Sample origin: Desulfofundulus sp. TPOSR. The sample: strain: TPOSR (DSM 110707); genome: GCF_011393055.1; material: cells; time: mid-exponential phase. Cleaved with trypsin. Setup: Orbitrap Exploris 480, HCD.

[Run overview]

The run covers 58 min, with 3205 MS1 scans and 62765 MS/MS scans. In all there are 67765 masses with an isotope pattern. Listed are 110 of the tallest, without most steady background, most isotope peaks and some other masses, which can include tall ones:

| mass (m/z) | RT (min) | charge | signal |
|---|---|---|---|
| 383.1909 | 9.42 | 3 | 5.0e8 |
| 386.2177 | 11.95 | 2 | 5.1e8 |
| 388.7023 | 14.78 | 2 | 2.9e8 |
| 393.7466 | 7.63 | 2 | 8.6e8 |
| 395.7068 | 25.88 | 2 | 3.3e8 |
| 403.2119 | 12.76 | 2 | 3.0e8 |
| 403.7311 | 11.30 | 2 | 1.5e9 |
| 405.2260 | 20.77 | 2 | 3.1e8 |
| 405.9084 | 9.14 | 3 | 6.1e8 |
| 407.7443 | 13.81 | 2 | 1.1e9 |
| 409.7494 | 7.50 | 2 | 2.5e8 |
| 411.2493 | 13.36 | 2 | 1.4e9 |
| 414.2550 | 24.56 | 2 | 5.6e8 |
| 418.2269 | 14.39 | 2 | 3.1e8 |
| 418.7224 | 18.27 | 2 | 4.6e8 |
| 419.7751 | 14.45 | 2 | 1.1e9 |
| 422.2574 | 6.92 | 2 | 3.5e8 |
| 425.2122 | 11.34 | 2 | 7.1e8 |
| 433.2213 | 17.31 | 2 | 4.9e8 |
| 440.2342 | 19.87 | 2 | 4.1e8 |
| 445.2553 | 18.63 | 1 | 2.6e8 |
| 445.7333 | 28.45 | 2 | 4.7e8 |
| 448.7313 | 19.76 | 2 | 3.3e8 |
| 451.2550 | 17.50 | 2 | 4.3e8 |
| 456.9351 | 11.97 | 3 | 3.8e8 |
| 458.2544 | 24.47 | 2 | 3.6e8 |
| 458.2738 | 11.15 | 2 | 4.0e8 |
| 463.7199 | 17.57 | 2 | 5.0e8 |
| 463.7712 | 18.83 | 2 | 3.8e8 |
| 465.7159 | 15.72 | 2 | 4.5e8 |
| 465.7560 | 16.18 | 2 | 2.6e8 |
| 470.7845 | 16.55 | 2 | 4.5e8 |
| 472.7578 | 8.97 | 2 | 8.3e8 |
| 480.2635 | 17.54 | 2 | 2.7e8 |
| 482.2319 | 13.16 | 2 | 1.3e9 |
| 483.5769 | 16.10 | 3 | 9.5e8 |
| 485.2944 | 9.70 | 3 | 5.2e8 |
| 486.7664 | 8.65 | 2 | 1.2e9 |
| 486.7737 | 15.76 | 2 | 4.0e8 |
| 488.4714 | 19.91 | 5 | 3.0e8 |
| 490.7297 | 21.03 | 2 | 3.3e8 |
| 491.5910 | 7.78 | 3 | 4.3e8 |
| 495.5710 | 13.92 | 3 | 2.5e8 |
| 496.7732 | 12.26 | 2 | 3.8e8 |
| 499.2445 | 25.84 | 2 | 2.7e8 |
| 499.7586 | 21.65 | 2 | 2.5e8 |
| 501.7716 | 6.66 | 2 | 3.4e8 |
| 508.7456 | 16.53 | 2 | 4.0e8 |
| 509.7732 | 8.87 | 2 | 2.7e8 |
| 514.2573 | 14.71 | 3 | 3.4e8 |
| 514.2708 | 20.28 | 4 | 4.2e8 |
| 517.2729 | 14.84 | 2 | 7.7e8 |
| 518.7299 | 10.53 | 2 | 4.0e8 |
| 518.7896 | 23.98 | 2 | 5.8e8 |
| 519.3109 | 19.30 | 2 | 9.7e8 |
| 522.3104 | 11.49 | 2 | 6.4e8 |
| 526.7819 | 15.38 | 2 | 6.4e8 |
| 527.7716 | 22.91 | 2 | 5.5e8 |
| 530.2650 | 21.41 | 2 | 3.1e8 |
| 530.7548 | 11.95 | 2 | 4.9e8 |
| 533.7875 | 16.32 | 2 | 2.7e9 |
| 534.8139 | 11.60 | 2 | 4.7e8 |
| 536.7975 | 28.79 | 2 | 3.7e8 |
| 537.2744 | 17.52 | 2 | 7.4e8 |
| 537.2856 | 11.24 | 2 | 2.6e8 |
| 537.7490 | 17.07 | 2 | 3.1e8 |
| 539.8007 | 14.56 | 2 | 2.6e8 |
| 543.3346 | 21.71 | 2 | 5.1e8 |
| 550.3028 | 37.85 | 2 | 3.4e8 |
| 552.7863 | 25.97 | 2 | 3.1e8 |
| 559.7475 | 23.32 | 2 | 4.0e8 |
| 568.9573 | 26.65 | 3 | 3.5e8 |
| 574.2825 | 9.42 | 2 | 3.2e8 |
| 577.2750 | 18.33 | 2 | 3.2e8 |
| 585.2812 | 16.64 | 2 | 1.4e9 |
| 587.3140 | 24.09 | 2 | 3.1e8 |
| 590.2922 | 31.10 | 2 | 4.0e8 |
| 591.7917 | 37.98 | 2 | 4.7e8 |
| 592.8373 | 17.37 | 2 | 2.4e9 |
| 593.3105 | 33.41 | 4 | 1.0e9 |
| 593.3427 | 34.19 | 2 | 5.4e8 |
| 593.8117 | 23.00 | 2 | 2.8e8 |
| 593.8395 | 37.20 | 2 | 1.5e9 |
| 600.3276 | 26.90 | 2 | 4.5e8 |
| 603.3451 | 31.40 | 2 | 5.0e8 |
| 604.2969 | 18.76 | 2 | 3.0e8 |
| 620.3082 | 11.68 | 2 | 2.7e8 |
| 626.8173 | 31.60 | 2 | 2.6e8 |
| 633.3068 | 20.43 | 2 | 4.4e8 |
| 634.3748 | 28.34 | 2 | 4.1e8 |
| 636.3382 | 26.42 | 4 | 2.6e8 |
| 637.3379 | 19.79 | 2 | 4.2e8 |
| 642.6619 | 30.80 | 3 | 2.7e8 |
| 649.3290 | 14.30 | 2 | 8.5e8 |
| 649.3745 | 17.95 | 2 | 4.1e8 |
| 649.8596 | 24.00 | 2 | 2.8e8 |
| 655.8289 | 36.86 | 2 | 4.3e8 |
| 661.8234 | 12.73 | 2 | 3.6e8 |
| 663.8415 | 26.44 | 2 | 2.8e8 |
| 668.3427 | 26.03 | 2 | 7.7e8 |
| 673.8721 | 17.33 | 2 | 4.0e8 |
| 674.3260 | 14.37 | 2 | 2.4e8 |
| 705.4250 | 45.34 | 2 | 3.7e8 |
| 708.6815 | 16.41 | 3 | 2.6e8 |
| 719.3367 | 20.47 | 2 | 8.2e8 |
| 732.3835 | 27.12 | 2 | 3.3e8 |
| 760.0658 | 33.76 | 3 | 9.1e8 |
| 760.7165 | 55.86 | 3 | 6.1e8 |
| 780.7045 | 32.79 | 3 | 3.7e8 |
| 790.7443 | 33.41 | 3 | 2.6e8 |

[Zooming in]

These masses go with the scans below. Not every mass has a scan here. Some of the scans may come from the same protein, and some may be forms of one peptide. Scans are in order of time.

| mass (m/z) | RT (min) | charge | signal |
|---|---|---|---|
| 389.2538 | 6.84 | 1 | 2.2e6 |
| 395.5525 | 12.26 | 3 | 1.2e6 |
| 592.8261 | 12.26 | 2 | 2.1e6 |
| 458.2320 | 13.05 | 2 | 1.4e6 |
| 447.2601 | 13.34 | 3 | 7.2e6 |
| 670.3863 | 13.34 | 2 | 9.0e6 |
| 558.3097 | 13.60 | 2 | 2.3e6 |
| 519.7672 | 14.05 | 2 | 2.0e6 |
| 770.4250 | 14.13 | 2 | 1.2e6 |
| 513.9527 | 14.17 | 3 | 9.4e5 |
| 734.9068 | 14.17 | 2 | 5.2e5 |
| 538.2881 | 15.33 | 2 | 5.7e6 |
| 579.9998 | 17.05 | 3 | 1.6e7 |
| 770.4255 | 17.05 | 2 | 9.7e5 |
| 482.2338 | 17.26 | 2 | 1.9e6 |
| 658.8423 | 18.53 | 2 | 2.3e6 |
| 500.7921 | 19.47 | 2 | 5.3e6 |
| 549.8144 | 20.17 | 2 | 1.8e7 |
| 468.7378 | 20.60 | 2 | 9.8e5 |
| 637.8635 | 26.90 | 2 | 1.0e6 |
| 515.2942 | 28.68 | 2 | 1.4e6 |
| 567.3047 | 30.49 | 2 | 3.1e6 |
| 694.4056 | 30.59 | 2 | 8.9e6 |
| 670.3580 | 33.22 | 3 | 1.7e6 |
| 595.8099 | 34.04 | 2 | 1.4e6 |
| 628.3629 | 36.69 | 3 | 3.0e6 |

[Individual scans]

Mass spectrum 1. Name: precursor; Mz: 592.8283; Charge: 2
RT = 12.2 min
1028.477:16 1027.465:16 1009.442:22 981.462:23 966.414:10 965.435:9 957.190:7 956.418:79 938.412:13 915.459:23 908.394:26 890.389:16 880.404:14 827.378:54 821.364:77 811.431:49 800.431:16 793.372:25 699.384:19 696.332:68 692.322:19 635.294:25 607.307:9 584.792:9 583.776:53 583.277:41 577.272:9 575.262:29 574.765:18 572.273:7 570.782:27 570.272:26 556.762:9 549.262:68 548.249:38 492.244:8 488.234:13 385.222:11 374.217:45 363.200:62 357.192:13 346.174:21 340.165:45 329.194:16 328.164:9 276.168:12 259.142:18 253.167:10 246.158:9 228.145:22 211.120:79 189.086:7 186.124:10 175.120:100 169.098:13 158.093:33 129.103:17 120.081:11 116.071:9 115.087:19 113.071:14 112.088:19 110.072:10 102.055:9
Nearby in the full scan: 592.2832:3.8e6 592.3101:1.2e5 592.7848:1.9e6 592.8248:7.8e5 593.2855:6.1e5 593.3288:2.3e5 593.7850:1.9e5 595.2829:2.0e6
Peptide: LRDTPLDQAR, 99%
Protein: TIGR00255 family protein (SAMN02745219_00478, A0A1M6BQM2, Desulfofundulus thermosubterraneus)
Peak labels: 175.120: y(1) | 811.431: b(7) | 374.217: y(3) | 158.093: y(1)-NH3 | 915.459: y(8) | 228.145: y(2)-H2O | 112.088: immonium R-NH3 | 699.384: y(6) | 800.431: y(7) | 357.192: y(3)-NH3 | 385.222: b(3) | 253.167: b(2)-NH3 | 246.158: y(2)

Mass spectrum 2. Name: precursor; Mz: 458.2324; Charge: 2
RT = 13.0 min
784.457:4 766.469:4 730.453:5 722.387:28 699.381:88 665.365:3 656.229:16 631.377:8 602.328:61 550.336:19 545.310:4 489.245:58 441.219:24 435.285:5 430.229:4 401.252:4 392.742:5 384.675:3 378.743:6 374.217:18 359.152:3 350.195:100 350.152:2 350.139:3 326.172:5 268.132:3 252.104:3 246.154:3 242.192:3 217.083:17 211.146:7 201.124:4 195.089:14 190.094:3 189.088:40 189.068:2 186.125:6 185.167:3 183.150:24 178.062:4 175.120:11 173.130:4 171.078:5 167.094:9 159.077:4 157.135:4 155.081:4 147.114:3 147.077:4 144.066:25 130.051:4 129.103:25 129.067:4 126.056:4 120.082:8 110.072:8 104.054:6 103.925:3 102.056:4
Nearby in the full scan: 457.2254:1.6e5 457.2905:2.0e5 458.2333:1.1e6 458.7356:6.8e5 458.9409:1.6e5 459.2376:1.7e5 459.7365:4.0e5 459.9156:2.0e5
Against scan 1, this peptide measures about 269.19 Da lighter. Recurring here: scan 1's y(1), y(2), y(3) and y(6).
Peptide: DTPLDQAR, 99%
Protein: TIGR00255 family protein (SAMN02745219_00478, A0A1M6BQM2, Desulfofundulus thermosubterraneus)
Peak labels: 350.195: y(6)++ | 699.381: y(6) | 602.328: y(5) | 489.245: y(4) | 189.088: a(2) | 183.150: internal PL-CO | 374.217: y(3) | 217.083: b(2) | 175.120: y(1) | 211.146: internal PL | 326.172: internal PLD | 246.154: y(2) | 190.094: a(2) isotope

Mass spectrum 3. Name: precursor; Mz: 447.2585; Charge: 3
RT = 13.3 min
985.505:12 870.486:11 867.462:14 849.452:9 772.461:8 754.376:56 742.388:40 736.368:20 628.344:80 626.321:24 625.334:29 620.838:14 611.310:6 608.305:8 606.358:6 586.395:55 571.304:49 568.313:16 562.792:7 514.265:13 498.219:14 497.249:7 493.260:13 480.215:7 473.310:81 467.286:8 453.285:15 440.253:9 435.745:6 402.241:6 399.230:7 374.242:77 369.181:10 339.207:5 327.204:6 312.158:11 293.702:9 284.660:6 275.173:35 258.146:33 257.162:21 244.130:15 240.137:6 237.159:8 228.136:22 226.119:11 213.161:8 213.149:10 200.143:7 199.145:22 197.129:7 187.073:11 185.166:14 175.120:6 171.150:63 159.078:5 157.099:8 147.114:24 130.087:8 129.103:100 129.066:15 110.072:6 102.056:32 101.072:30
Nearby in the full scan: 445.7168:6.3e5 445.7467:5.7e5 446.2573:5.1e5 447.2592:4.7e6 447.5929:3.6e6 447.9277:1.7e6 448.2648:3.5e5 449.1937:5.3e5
Peptide: GAKPVDGELVVQK, 99%
Protein: ATP-dependent 6-phosphofructokinase (pfkA, A0A1M6DFJ2, Desulfofundulus thermosubterraneus)
Peak labels: 129.103: y(1)-H2O | 473.310: y(4) | 374.242: y(3) | 171.150: internal VV-CO | 754.376: b(8) | 586.395: y(5) | 275.173: y(2) | 258.146: y(2)-NH3 | 102.056: immonium E | 101.072: a(2) | 625.334: b(7) | 147.114: y(1) | 199.145: internal VV | 228.136: internal VQ | 257.162: b(3) | 736.368: b(8)-H2O | 568.313: b(6) | 129.066: b(2) | 453.285: b(5) | 498.219: internal PVDGE | 867.462: b(9) | 185.166: internal LV-CO | 187.073: internal GE | 312.158: internal PVD | 369.181: b(8)-NH3++ | 293.702: y(5)++ | 440.253: internal KPVD | 849.452: b(9)-H2O | 772.461: y(7) | 608.305: b(7)-NH3 | 213.161: internal LV | 237.159: y(4)++ | 130.087: y(1)-NH3 | 197.129: internal PV | 611.310: internal PVDGEL | 240.137: b(3)-NH3 | 327.204: internal VVQ | 606.358: y(11)++ | 284.660: b(6)++ | 159.078: internal GE-CO

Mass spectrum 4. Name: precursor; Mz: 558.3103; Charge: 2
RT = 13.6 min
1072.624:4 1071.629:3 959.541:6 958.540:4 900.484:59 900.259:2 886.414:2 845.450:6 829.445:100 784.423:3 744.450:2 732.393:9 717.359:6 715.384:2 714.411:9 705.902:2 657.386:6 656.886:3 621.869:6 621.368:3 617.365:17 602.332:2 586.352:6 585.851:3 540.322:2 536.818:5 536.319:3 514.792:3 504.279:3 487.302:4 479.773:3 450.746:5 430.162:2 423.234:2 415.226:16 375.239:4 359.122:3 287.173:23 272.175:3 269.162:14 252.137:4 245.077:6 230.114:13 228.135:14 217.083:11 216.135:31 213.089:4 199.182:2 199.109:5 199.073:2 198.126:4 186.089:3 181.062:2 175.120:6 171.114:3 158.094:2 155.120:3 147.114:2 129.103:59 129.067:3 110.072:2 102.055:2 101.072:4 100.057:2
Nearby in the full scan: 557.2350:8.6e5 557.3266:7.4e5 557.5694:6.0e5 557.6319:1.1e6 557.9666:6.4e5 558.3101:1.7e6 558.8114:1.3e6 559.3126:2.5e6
Peptide: SKAPDLEISR, 99%
Protein: TIGR00255 family protein (SAMN02745219_00478, A0A1M6BQM2, Desulfofundulus thermosubterraneus)
Peak labels: 829.445: y(7) | 900.484: y(8) | 216.135: b(2) | 287.173: b(3) | 617.365: y(5) | 415.226: y(7)++ | 269.162: b(3)-H2O | 732.393: y(6) | 175.120: y(1) | 450.746: y(8)++ | 199.109: b(2)-NH3 | 198.126: b(2)-H2O | 213.089: internal PD | 375.239: y(3) | 504.279: y(4) | 514.792: y(9)++ | 102.055: immonium E | 158.094: y(1)-NH3

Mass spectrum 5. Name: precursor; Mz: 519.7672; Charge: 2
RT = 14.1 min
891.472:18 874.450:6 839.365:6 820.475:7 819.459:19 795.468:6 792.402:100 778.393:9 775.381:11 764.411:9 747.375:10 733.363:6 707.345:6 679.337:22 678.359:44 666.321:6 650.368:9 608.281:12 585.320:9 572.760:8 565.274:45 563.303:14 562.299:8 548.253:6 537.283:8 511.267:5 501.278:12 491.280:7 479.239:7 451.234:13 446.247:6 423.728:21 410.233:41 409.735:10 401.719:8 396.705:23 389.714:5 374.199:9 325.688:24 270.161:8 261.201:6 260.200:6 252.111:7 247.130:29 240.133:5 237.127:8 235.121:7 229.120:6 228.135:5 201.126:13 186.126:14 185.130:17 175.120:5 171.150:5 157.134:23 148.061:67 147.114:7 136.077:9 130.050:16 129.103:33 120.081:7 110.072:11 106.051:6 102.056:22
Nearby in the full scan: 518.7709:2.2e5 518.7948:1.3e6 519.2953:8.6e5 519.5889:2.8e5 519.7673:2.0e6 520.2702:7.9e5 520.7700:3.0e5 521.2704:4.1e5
Peptide: LAEHNINVE, 99%
Protein: DNA-binding transcriptional regulator, LysR family (SAMN02745219_01245, A0A1M6EMM2, Desulfofundulus thermosubterraneus)
Peak labels: 792.402: b(7) | 148.061: y(1) | 565.274: b(5) | 678.359: b(6) | 247.130: y(2) | 396.705: b(7)++ | 157.134: a(2) | 102.056: immonium E | 891.472: b(8) | 185.130: b(2) | 130.050: y(1)-H2O | 451.234: b(4) | 775.381: b(7)-NH3 | 110.072: immonium H | 650.368: a(6) | 764.411: a(7) | 537.283: a(5) | 252.111: internal HN | 479.239: internal HNIN | 548.253: b(5)-NH3 | 874.450: b(8)-NH3 | 707.345: y(6)-H2O | 229.120: y(2)-H2O | 228.135: internal NI

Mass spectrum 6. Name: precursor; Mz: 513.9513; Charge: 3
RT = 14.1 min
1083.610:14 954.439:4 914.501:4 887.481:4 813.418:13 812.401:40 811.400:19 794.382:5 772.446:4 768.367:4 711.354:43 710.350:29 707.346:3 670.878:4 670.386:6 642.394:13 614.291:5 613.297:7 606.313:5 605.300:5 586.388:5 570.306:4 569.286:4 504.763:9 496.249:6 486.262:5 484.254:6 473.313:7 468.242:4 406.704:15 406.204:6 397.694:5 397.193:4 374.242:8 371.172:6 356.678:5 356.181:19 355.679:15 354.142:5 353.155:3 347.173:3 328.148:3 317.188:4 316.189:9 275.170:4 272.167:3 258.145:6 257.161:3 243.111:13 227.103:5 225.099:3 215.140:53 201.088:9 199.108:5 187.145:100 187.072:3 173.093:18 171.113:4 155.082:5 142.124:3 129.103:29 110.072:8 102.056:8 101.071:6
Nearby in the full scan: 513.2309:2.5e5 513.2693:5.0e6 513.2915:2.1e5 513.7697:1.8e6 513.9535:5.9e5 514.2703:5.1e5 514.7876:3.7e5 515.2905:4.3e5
Compared with scan 3, the neutral mass is about 200.08 Da heavier. Recurring here: scan 3's y(2), y(3), y(4), y(5) and y(7). Moved by the same mass: scan 3's b(8) to 954.439 (b(10) here).
Peptide: AEGAKPVDGELVVQK, 90%
Protein: ATP-dependent 6-phosphofructokinase (pfkA, A0A1M6DFJ2, Desulfofundulus thermosubterraneus)
Peak labels: 129.103: y(1)-H2O | 173.093: a(2) | 1083.610: y(10) | 201.088: b(2) | 102.056: immonium E | 374.242: y(3) | 473.313: y(4) | 101.071: immonium Q | 258.145: y(2)-NH3 | 670.386: y(13)++ | 586.388: y(5) | 954.439: b(10) | 887.481: y(8) | 275.170: y(2) | 772.446: y(7) | 257.161: y(2)-H2O

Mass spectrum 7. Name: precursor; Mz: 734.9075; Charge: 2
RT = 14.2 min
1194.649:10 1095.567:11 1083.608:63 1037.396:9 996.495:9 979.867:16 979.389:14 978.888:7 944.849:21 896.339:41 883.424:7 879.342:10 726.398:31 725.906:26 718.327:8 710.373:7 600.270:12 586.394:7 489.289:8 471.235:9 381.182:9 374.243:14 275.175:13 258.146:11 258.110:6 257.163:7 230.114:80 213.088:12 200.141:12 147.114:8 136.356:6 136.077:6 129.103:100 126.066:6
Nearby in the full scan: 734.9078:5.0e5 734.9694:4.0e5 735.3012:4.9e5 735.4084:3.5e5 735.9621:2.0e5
Relative to scan 6, the neutral mass is about 71.03 Da lighter. The two peak together, so the shorter may have broken off the longer in the ion source. Shared peaks include scan 6's y(2), y(3), y(5) and y(10). Moved by the same mass: that scan's b(10) to 883.424 (b(9) here).
Peptide: EGAKPVDGELVVQK, 99%
Protein: ATP-dependent 6-phosphofructokinase (pfkA, A0A1M6DFJ2, Desulfofundulus thermosubterraneus)
Peak labels: 129.103: y(1)-H2O | 230.114: a(3) | 1083.608: y(10) | 726.398: parent-NH3++ | 725.906: parent-H2O++ | 374.243: y(3) | 275.175: y(2) | 200.141: internal AK | 258.146: y(2)-NH3 | 1095.567: b(11) | 1194.649: b(12) | 996.495: b(10) | 147.114: y(1) | 883.424: b(9) | 586.394: y(5) | 257.163: y(2)-H2O | 258.110: b(3)

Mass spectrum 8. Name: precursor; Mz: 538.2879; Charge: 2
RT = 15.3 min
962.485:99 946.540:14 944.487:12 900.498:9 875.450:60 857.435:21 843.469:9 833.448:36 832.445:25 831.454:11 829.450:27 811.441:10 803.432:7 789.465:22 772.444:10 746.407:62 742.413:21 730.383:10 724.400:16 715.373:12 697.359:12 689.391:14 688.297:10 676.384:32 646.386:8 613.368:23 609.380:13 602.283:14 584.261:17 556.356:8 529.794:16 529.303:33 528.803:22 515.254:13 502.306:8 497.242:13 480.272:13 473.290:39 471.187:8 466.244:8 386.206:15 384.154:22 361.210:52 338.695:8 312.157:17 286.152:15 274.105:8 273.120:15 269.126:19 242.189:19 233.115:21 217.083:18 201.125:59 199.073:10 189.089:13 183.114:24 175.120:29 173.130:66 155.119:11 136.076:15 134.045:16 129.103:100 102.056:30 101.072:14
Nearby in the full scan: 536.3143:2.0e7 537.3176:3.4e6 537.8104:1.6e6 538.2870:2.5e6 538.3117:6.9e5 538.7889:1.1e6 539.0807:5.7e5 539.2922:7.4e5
Peptide: LSEGSQLKVD, 99%
Protein: TIGR00255 family protein (SAMN02745219_00478, A0A1M6BQM2, Desulfofundulus thermosubterraneus)
Peak labels: 962.485: y(9) | 173.130: a(2) | 746.407: y(7) | 875.450: y(8) | 201.125: b(2) | 361.210: y(3) | 102.056: immonium E | 183.114: b(2)-H2O | 233.115: y(2) | 857.435: y(8)-H2O | 242.189: internal LK | 217.083: internal SE | 312.157: b(3)-H2O | 134.045: y(1) | 386.206: internal GSQL | 273.120: internal GSQ | 689.391: y(6) | 101.072: immonium Q | 602.283: b(6) | 189.089: internal SE-CO | 697.359: b(7)-H2O | 715.373: b(7) | 199.073: internal SE-H2O | 843.469: b(8) | 274.105: internal SEG

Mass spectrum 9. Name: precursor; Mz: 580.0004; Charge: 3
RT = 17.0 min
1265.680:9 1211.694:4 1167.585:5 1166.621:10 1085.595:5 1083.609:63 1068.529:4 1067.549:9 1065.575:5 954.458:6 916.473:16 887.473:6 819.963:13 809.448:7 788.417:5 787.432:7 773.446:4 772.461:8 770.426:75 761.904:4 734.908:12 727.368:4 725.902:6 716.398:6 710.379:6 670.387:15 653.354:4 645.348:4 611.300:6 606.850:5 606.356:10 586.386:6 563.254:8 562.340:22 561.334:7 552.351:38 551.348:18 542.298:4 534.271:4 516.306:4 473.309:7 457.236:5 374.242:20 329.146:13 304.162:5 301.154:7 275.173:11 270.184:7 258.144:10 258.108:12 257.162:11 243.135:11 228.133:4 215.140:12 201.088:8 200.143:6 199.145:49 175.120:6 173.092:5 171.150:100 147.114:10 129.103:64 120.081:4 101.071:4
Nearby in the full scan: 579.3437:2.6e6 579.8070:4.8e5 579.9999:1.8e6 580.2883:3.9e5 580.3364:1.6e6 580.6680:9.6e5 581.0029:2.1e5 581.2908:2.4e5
Compared with scan 6, the neutral mass is about 198.15 Da heavier. Shared peaks include scan 6's y(2), y(3), y(4), y(7), y(10) and y(13)++.
Peptide: VVAEGAKPVDGELVVQK, 99%
Protein: ATP-dependent 6-phosphofructokinase (pfkA, A0A1M6DFJ2, Desulfofundulus thermosubterraneus)
Peak labels: 171.150: a(2) | 770.426: y(15)++ | 129.103: y(1)-H2O | 1083.609: y(10) | 199.145: b(2) | 374.242: y(3) | 670.387: y(13)++ | 819.963: y(16)++ | 329.146: internal AEGA | 734.908: y(14)++ | 215.140: internal EL-CO | 258.108: internal AEG | 257.162: y(2)-H2O | 275.173: y(2) | 243.135: internal EL | 258.144: y(2)-NH3 | 147.114: y(1) | 606.356: y(11)++ | 1265.680: b(13) | 201.088: internal AE | 772.461: y(7) | 787.432: b(16)-H2O++ | 473.309: y(4) | 270.184: b(3) | 725.902: y(14)-H2O++ | 173.092: internal AE-CO | 1211.694: y(11) | 228.133: internal VQ | 101.071: immonium Q

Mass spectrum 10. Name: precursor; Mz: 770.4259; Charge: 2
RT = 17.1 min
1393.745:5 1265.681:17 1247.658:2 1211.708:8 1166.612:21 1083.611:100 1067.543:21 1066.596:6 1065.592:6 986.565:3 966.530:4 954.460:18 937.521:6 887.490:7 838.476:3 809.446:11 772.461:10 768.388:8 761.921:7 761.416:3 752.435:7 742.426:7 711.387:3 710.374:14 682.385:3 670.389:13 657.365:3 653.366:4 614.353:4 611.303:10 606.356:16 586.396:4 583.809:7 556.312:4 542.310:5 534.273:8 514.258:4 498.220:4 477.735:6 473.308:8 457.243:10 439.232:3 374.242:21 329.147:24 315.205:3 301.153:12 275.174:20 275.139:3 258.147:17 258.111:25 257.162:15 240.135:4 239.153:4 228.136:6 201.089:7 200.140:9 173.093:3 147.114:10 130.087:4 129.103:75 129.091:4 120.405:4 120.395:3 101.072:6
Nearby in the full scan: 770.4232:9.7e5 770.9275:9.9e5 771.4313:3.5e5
The same neutral mass as scan 6, in a different charge state, but 3 min later. Recurring here: that scan's y(2), y(3), y(4), y(5), y(7), y(8), y(10) and y(13)++.
Peptide: AEGAKPVDGELVVQK, 99%
Protein: ATP-dependent 6-phosphofructokinase (pfkA, A0A1M6DFJ2, Desulfofundulus thermosubterraneus)
Peak labels: 1083.611: y(10) | 129.103: y(1)-H2O | 258.111: b(3) | 329.147: b(4) | 1166.612: b(12) | 1067.543: b(11) | 374.242: y(3) | 275.174: y(2) | 954.460: b(10) | 258.147: y(2)-NH3 | 1265.681: b(13) | 606.356: y(11)++ | 257.162: y(2)-H2O | 670.389: y(13)++ | 301.153: a(4) | 147.114: y(1) | 772.461: y(7) | 457.243: b(5) | 611.303: internal PVDGEL | 200.140: internal AK | 534.273: b(11)++ | 768.388: b(8) | 473.308: y(4) | 1211.708: y(11) | 761.921: parent-NH3++ | 201.089: b(2) | 887.490: y(8) | 583.809: b(12)++ | 1066.596: y(10)-H2O isotope | 477.735: b(10)++ | 1065.592: y(10)-H2O | 228.136: internal VQ | 101.072: immonium Q | 1393.745: b(14) | 542.310: y(10)++ | 653.366: b(7) | 130.087: y(1)-NH3 | 586.396: y(5) | 498.220: internal PVDGE | 986.565: y(9) | 761.416: parent-H2O++ | 173.093: a(2) | 439.232: b(5)-H2O

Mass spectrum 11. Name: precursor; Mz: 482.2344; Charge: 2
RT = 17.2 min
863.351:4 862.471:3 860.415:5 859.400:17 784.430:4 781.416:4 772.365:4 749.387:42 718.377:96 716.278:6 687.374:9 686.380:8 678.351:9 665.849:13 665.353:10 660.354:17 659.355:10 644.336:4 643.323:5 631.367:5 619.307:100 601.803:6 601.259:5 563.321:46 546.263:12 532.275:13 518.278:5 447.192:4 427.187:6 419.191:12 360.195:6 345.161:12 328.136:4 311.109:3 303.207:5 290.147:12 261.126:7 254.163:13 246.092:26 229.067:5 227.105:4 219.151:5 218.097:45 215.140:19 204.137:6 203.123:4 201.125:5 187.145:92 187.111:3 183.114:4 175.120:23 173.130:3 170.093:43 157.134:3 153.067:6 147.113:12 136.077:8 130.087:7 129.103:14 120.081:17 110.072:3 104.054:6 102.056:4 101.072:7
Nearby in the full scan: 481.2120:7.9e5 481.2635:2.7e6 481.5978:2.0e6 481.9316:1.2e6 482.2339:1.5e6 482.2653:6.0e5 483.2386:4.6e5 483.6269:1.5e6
Peptide: NMVSLEDR, 99%
Protein: TIGR00255 family protein (SAMN02745219_00478, A0A1M6BQM2, Desulfofundulus thermosubterraneus)
Peak labels: 619.307: y(5) | 718.377: y(6) | 218.097: a(2) | 246.092: b(2) | 175.120: y(1) | 532.275: y(4) | 345.161: b(3) | 290.147: y(2) | 419.191: y(3) | 104.054: immonium M | 229.067: b(2)-NH3 | 102.056: immonium E | 328.136: b(3)-NH3

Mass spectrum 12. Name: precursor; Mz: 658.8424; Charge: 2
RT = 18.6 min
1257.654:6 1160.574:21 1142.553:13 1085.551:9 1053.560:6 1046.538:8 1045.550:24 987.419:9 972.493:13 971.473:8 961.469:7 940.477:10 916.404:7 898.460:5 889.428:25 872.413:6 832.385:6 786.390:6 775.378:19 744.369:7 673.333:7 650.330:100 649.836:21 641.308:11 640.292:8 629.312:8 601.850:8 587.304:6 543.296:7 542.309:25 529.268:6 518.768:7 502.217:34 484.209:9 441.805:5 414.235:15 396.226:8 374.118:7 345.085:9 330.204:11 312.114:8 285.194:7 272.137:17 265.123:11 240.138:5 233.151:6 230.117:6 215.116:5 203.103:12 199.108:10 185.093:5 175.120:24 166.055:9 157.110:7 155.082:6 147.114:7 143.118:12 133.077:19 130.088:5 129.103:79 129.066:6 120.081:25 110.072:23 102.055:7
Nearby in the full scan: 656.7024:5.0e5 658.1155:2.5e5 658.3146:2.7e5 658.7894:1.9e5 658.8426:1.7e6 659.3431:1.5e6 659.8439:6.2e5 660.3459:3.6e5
Peptide: RDFLNEGGPVGR, 99%
Protein: TIGR00255 family protein (SAMN02745219_00478, A0A1M6BQM2, Desulfofundulus thermosubterraneus)
Peak labels: 650.330: parent-NH3++ | 542.309: y(6) | 889.428: b(8) | 120.081: immonium F | 175.120: y(1) | 1045.550: y(10) | 649.836: parent-H2O++ | 1160.574: y(11) | 775.378: b(6) | 272.137: b(2) | 1142.553: b(11) | 1085.551: b(10) | 629.312: b(5)-NH3 | 102.055: immonium E | 157.110: y(1)-H2O | 155.082: internal GP | 215.116: y(2)-NH3

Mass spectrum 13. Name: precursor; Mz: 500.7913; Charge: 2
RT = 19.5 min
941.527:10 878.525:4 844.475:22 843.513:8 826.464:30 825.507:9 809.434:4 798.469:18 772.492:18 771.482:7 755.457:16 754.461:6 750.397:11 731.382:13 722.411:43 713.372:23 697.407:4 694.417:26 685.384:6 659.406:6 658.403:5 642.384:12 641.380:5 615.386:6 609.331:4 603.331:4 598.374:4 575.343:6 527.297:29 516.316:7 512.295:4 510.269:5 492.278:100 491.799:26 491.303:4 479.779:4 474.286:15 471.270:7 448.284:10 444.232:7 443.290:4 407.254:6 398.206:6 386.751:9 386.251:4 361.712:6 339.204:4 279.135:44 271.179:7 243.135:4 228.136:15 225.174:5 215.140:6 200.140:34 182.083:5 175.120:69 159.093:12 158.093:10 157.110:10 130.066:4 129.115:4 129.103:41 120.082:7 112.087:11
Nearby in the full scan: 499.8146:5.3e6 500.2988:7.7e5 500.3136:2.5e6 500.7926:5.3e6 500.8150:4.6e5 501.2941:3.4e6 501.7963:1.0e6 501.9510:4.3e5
Peptide: RLQEWLR, 99%
Protein: TIGR00255 family protein (SAMN02745219_00478, A0A1M6BQM2, Desulfofundulus thermosubterraneus)
Peak labels: 492.278: parent-NH3++ | 175.120: y(1) | 826.464: b(6) | 527.297: b(4) | 713.372: b(5) | 844.475: y(6) | 798.469: a(6) | 474.286: y(3) | 731.382: y(5) | 159.093: immonium W | 112.087: immonium R-NH3 | 158.093: y(1)-NH3 | 157.110: y(1)-H2O | 271.179: y(2)-NH3 | 685.384: a(5) | 510.269: b(4)-NH3 | 809.434: b(6)-NH3 | 603.331: y(4) | 129.115: a(1)

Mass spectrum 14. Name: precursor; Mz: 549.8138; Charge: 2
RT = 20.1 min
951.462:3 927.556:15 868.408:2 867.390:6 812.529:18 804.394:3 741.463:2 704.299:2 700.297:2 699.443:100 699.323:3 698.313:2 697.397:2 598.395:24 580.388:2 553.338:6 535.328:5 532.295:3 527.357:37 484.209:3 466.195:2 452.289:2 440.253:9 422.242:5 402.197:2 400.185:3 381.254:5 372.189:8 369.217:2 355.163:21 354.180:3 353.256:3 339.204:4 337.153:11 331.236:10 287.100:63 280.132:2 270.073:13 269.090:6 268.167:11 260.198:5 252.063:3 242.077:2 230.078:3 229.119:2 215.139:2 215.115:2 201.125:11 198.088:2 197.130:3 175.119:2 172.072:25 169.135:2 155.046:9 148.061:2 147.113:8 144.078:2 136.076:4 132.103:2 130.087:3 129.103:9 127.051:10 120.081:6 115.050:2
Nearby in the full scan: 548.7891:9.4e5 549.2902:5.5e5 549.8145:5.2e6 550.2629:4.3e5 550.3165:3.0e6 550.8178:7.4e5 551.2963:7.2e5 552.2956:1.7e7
Peptide: GNDITAPVAIK, 99%
Protein: 3-isopropylmalate dehydratase large subunit (leuC, A0A1M6E590, Desulfofundulus thermosubterraneus)
Peak labels: 699.443: y(7) | 287.100: b(3) | 527.357: y(5) | 172.072: b(2) | 598.395: y(6) | 812.529: y(8) | 927.556: y(9) | 270.073: b(3)-NH3 | 268.167: internal APV | 201.125: internal DI-CO | 331.236: y(3) | 155.046: b(2)-NH3 | 129.103: y(1)-H2O | 147.113: y(1) | 372.189: a(4) | 269.090: b(3)-H2O | 381.254: internal PVAI | 260.198: y(2) | 339.204: internal APVA | 197.130: internal PV | 400.185: b(4) | 230.078: internal ND | 484.209: b(5)-NH3 | 130.087: y(1)-NH3 | 369.217: internal TAPV | 169.135: internal PV-CO | 144.078: a(2) | 229.119: internal DI | 215.139: internal IT

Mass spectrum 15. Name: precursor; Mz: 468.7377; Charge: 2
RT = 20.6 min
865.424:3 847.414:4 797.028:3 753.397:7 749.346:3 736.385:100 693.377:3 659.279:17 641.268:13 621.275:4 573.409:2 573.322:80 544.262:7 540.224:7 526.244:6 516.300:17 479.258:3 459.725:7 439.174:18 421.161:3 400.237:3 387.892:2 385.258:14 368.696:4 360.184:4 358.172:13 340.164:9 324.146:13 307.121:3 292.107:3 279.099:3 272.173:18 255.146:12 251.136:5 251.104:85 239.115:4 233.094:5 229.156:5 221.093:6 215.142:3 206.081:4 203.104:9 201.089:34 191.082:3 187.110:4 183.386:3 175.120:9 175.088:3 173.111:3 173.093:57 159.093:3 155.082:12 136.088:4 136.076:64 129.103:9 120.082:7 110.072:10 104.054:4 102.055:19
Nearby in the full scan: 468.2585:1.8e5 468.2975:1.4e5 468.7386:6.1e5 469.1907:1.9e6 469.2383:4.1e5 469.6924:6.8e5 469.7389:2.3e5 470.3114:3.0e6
Peptide: AEYGMLPR, 99%
Protein: Ribonuclease PH (rph, A0A1M6IZS8, Desulfofundulus thermosubterraneus)
Peak labels: 736.385: y(6) | 573.322: y(5) | 136.076: immonium Y | 173.093: a(2) | 201.089: b(2) | 102.055: immonium E | 272.173: y(2) | 516.300: y(4) | 385.258: y(3) | 255.146: y(2)-NH3 | 175.120: y(1) | 221.093: internal YG | 368.696: y(6)++ | 104.054: immonium M | 847.414: y(7)-H2O | 360.184: y(6)-NH3++ | 865.424: y(7)

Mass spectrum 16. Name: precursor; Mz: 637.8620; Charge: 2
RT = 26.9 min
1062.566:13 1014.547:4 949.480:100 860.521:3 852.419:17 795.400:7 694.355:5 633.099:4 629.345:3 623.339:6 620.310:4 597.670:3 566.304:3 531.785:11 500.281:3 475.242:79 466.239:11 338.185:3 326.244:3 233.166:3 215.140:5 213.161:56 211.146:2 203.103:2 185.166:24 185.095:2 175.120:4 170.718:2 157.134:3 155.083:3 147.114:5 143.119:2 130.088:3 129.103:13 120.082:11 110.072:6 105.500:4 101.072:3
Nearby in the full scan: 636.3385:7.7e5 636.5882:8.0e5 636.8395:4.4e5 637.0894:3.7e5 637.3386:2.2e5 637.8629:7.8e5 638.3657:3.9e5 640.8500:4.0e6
Peptide: IVIPGTQEVYR, 99%
Protein: 3-isopropylmalate dehydratase large subunit (leuC, A0A1M6E590, Desulfofundulus thermosubterraneus)
Peak labels: 949.480: y(8) | 475.242: y(8)++ | 213.161: b(2) | 185.166: a(2) | 852.419: y(7) | 1062.566: y(9) | 466.239: y(8)-H2O++ | 531.785: y(9)++ | 795.400: y(6) | 694.355: y(5) | 175.120: y(1) | 629.345: parent-NH3++ | 326.244: b(3) | 338.185: y(2) | 566.304: y(4) | 101.072: immonium Q | 155.083: internal PG | 211.146: internal IP

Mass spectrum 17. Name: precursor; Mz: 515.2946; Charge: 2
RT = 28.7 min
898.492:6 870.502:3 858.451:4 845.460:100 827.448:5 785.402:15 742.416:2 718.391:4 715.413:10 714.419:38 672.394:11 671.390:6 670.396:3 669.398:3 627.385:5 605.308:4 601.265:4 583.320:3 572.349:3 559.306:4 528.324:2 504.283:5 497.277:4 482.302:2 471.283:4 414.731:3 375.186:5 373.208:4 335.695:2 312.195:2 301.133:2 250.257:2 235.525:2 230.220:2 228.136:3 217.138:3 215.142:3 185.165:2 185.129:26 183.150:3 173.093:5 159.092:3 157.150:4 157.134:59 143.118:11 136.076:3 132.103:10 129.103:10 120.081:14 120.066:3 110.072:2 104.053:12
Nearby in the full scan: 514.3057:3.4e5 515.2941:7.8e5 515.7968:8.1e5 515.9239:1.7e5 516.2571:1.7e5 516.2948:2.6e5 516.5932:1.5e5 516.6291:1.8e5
Peptide: ALMSRPELL, 99%
Protein: Amino acid/amide ABC transporter ATP-binding protein 2, HAAT family (TC 3.A.1.4.-) (SAMN02745219_00108, A0A1M6ADK9, Desulfofundulus thermosubterraneus)
Peak labels: 845.460: y(7) | 157.134: a(2) | 714.419: y(6) | 185.129: b(2) | 785.402: b(7) | 104.053: immonium M | 132.103: y(1) | 898.492: b(8) | 827.448: y(7)-H2O | 375.186: internal MSR | 627.385: y(5) | 471.283: y(4) | 559.306: b(5)

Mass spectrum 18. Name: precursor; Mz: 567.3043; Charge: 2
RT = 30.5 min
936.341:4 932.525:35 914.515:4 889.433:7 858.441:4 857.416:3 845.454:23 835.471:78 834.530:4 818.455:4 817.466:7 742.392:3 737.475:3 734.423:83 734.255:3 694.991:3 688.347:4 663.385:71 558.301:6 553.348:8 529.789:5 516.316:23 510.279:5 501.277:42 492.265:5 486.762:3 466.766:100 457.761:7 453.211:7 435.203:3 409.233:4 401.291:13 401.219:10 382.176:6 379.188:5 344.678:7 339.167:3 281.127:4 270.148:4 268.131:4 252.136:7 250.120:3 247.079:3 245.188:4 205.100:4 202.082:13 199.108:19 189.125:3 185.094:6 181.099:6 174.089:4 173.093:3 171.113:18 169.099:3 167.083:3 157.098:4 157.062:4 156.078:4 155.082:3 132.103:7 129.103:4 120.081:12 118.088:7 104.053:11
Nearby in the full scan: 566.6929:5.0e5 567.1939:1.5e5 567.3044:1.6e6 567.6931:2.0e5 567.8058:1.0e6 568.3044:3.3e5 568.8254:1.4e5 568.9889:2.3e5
Peptide: GGSPTAFDRIL, 99%
Protein: ATP-dependent 6-phosphofructokinase (pfkA, A0A1M6DFJ2, Desulfofundulus thermosubterraneus)
Peak labels: 466.766: y(8)++ | 734.423: y(6) | 835.471: y(7) | 663.385: y(5) | 501.277: y(9)-H2O++ | 932.525: y(8) | 516.316: y(4) | 199.108: internal PT | 171.113: internal PT-CO | 202.082: b(3) | 401.291: y(3) | 120.081: immonium F | 457.761: y(8)-H2O++ | 817.466: y(7)-H2O | 453.211: b(6)-H2O | 132.103: y(1) | 252.136: internal PTA-H2O | 185.094: internal SP | 558.301: parent-H2O++ | 181.099: internal PT-H2O | 382.176: b(5)-H2O | 529.789: y(10)-H2O++ | 510.279: y(9)++ | 914.515: y(8)-H2O | 174.089: a(3) | 409.233: y(7)-H2O++ | 270.148: internal PTA | 245.188: y(2) | 281.127: b(4)-H2O | 157.098: internal SP-CO | 688.347: internal PTAFDR | 173.093: internal TA | 167.083: internal SP-H2O | 155.082: internal TA-H2O

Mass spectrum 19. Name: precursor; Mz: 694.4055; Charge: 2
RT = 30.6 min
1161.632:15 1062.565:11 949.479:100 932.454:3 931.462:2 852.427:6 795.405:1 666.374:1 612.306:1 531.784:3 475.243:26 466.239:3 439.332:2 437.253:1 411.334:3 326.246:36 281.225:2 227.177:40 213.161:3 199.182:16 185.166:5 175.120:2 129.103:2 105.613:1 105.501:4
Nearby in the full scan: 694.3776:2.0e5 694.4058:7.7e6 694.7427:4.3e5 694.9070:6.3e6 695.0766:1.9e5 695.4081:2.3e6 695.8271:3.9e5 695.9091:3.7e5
Against scan 16, this peptide measures about 113.09 Da heavier. The peaks in common include that scan's y(1), y(6), y(7), y(8), y(8)++, y(9) and y(9)++. Shifted by that mass: that scan's b(2) to 326.246 (b(3) here), b(3) to 439.332 (b(4) here).
Peptide: LIVIPGTQEVYR, 99%
Protein: 3-isopropylmalate dehydratase large subunit (leuC, A0A1M6E590, Desulfofundulus thermosubterraneus)
Peak labels: 949.479: y(8) | 227.177: b(2) | 326.246: b(3) | 475.243: y(8)++ | 199.182: a(2) | 1161.632: y(10) | 1062.565: y(9) | 852.427: y(7) | 185.166: internal IV-CO | 466.239: y(8)-H2O++ | 531.784: y(9)++ | 213.161: internal IV | 932.454: y(8)-NH3 | 411.334: a(4) | 439.332: b(4) | 931.462: y(8)-H2O | 175.120: y(1) | 795.405: y(6) | 612.306: internal PGTQEV | 437.253: y(3)

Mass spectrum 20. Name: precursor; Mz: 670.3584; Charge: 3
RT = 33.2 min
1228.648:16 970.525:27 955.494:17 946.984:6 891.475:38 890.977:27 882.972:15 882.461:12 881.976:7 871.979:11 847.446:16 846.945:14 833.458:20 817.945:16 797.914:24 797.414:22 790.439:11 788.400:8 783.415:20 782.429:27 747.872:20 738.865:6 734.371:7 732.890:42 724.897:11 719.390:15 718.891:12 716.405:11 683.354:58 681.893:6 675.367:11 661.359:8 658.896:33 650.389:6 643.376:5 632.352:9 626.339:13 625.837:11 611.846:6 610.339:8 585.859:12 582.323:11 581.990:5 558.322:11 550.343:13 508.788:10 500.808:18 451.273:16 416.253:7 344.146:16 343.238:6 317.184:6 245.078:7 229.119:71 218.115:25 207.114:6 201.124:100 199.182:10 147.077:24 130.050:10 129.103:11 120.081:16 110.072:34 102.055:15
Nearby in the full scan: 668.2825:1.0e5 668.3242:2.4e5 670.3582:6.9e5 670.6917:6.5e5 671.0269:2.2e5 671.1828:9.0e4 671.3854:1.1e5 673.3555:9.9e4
Peptide: VEDSFDPIRLGGIGHVVAQ, 99%
Protein: ATP-dependent 6-phosphofructokinase (pfkA, A0A1M6DFJ2, Desulfofundulus thermosubterraneus)
Peak labels: 201.124: a(2) | 229.119: b(2) | 891.475: y(17)++ isotope | 110.072: immonium H | 658.896: y(13)++ | 890.977: y(17)++ | 218.115: y(2) | 797.914: b(15)++ isotope | 147.077: y(1) | 797.414: b(15)++ | 833.458: y(16)++ | 955.494: y(18)++ | 847.446: b(16)++ isotope | 120.081: immonium F | 344.146: b(3) | 102.055: immonium E | 846.945: b(16)++ | 882.461: y(17)-NH3++ | 716.405: y(14)++ | 130.050: y(1)-NH3 | 610.339: y(6) | 788.400: b(15)-H2O++ | 416.253: y(4) | 881.976: y(17)-H2O++ | 245.078: internal ED | 650.389: y(13)-NH3++ | 317.184: y(3) | 946.984: y(18)-NH3++

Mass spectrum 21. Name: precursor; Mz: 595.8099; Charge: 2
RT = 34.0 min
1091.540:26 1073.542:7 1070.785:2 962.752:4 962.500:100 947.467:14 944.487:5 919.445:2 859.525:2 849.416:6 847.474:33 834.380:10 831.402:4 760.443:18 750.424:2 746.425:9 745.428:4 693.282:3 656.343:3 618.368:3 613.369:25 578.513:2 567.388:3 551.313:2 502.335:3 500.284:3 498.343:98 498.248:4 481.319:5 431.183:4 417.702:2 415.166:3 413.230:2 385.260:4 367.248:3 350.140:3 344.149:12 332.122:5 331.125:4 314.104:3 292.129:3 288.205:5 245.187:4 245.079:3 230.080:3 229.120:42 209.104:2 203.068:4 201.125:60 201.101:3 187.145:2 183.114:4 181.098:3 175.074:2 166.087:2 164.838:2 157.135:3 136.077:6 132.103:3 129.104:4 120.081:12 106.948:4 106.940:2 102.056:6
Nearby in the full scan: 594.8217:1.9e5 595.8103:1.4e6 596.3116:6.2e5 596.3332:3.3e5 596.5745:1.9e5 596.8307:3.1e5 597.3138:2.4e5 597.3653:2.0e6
Peptide: VEDSFDPIRL, 99%
Protein: ATP-dependent 6-phosphofructokinase (pfkA, A0A1M6DFJ2, Desulfofundulus thermosubterraneus)
Peak labels: 962.500: y(8) | 498.343: y(4) | 201.125: a(2) | 229.120: b(2) | 847.474: y(7) | 1091.540: y(9) | 613.369: y(5) | 760.443: y(6) | 120.081: immonium F | 344.149: b(3) | 1073.542: y(9)-H2O | 102.056: immonium E | 944.487: y(8)-H2O | 288.205: y(2) | 481.319: y(4)-NH3 | 203.068: internal DS | 431.183: b(4) | 245.079: internal ED | 693.282: b(6) | 132.103: y(1) | 350.140: internal DSF | 367.248: internal PIR | 175.074: internal DS-CO

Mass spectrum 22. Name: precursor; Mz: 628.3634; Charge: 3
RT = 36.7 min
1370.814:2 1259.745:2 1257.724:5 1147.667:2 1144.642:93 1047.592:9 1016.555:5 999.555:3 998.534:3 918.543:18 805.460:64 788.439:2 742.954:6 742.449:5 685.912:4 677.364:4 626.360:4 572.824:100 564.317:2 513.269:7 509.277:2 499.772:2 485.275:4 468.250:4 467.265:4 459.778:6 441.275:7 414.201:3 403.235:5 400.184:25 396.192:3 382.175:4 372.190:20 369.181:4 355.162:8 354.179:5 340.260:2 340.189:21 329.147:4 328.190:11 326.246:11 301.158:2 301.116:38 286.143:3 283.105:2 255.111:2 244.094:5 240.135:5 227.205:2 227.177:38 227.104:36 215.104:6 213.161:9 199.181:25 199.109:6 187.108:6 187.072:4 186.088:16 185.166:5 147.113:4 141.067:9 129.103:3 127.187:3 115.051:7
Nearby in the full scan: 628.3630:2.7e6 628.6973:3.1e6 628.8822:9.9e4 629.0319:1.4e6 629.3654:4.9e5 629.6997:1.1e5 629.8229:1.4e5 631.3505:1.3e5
Peptide: GGADVILIPEIPYRIEK, 99%
Protein: ATP-dependent 6-phosphofructokinase (pfkA, A0A1M6DFJ2, Desulfofundulus thermosubterraneus)
Peak labels: 572.824: y(9)++ | 1144.642: y(9) | 805.460: y(6) | 227.177: internal IL | 301.116: b(4) | 227.104: internal PE | 400.184: b(5) | 199.181: internal IL-CO | 340.189: internal IPE | 372.190: a(5) | 918.543: y(7) | 186.088: b(3) | 328.190: internal DVI | 326.246: internal VIL | 1047.592: y(8) | 213.161: internal VI | 441.275: internal DVIL | 513.269: b(6) | 115.051: b(2) | 459.778: y(7)++ | 215.104: internal DV | 199.109: internal PE-CO | 187.108: internal DV-CO | 742.954: y(12)++ isotope | 1257.724: y(10) | 244.094: internal GAD | 403.235: y(6)++ | 742.449: y(12)++ | 185.166: internal VI-CO | 626.360: b(7) | 187.072: internal AD | 485.275: a(6) | 382.175: b(5)-H2O | 147.113: y(1) | 685.912: y(11)++ | 129.103: y(1)-H2O | 286.143: internal ADV | 340.260: internal ILI | 1370.814: y(11) | 788.439: y(6)-NH3 | 564.317: y(9)-NH3++ | 283.105: b(4)-H2O

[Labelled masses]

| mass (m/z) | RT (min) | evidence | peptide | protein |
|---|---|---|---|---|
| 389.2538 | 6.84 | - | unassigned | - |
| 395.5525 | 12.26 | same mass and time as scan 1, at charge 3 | LRDTPLDQAR | TIGR00255 family protein (A0A1M6BQM2) |
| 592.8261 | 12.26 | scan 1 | LRDTPLDQAR | TIGR00255 family protein (A0A1M6BQM2) |
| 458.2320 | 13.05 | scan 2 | DTPLDQAR | TIGR00255 family protein (A0A1M6BQM2) |
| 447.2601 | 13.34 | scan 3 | GAKPVDGELVVQK | pfkA |
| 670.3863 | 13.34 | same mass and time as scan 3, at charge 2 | GAKPVDGELVVQK | pfkA |
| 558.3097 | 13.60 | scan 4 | SKAPDLEISR | TIGR00255 family protein (A0A1M6BQM2) |
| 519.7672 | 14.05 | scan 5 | LAEHNINVE | DNA-binding transcriptional regulator, LysR family (A0A1M6EMM2) |
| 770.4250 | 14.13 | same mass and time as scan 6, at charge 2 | AEGAKPVDGELVVQK | pfkA |
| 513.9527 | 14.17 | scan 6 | AEGAKPVDGELVVQK | pfkA |
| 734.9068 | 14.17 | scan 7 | EGAKPVDGELVVQK | pfkA |
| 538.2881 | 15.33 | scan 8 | LSEGSQLKVD | TIGR00255 family protein (A0A1M6BQM2) |
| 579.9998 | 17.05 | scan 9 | VVAEGAKPVDGELVVQK | pfkA |
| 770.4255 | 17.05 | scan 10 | AEGAKPVDGELVVQK | pfkA |
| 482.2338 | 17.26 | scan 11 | NMVSLEDR | TIGR00255 family protein (A0A1M6BQM2) |
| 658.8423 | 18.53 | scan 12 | RDFLNEGGPVGR | TIGR00255 family protein (A0A1M6BQM2) |
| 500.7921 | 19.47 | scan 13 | RLQEWLR | TIGR00255 family protein (A0A1M6BQM2) |
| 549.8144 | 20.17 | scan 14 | GNDITAPVAIK | leuC |
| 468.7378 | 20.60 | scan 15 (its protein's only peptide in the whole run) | AEYGMLPR | rph (rests on one peptide) |
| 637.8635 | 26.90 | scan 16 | IVIPGTQEVYR | leuC |
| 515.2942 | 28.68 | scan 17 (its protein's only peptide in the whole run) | ALMSRPELL | Amino acid/amide ABC transporter ATP-binding protein 2, HAAT family (TC 3.A.1.4.-) (A0A1M6ADK9) (rests on one peptide) |
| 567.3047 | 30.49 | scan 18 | GGSPTAFDRIL | pfkA |
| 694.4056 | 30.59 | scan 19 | LIVIPGTQEVYR | leuC |
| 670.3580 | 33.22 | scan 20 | VEDSFDPIRLGGIGHVVAQ | pfkA |
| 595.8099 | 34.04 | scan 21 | VEDSFDPIRL | pfkA |
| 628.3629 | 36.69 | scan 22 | GGADVILIPEIPYRIEK | pfkA |

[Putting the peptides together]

- Scans 1, 2, 4, 8, 11, 12 and 13: 7 peptides of TIGR00255 family protein (SAMN02745219_00478, A0A1M6BQM2, Desulfofundulus thermosubterraneus). These scans cover residues 41-48, 149-158, 191-205, 234-245 and 263-272 of its 292 residues.
- Scans 3, 6, 7, 9, 10, 18, 20, 21 and 22: 8 peptides of ATP-dependent 6-phosphofructokinase (pfkA, A0A1M6DFJ2, Desulfofundulus thermosubterraneus). These scans cover residues 202-218, 237-253, 255-273 and 294-304 of its 366 residues.
- Scans 14, 16 and 19: 3 peptides of 3-isopropylmalate dehydratase large subunit (leuC, A0A1M6E590, Desulfofundulus thermosubterraneus). These scans cover residues 34-44 and 326-337 of its 420 residues.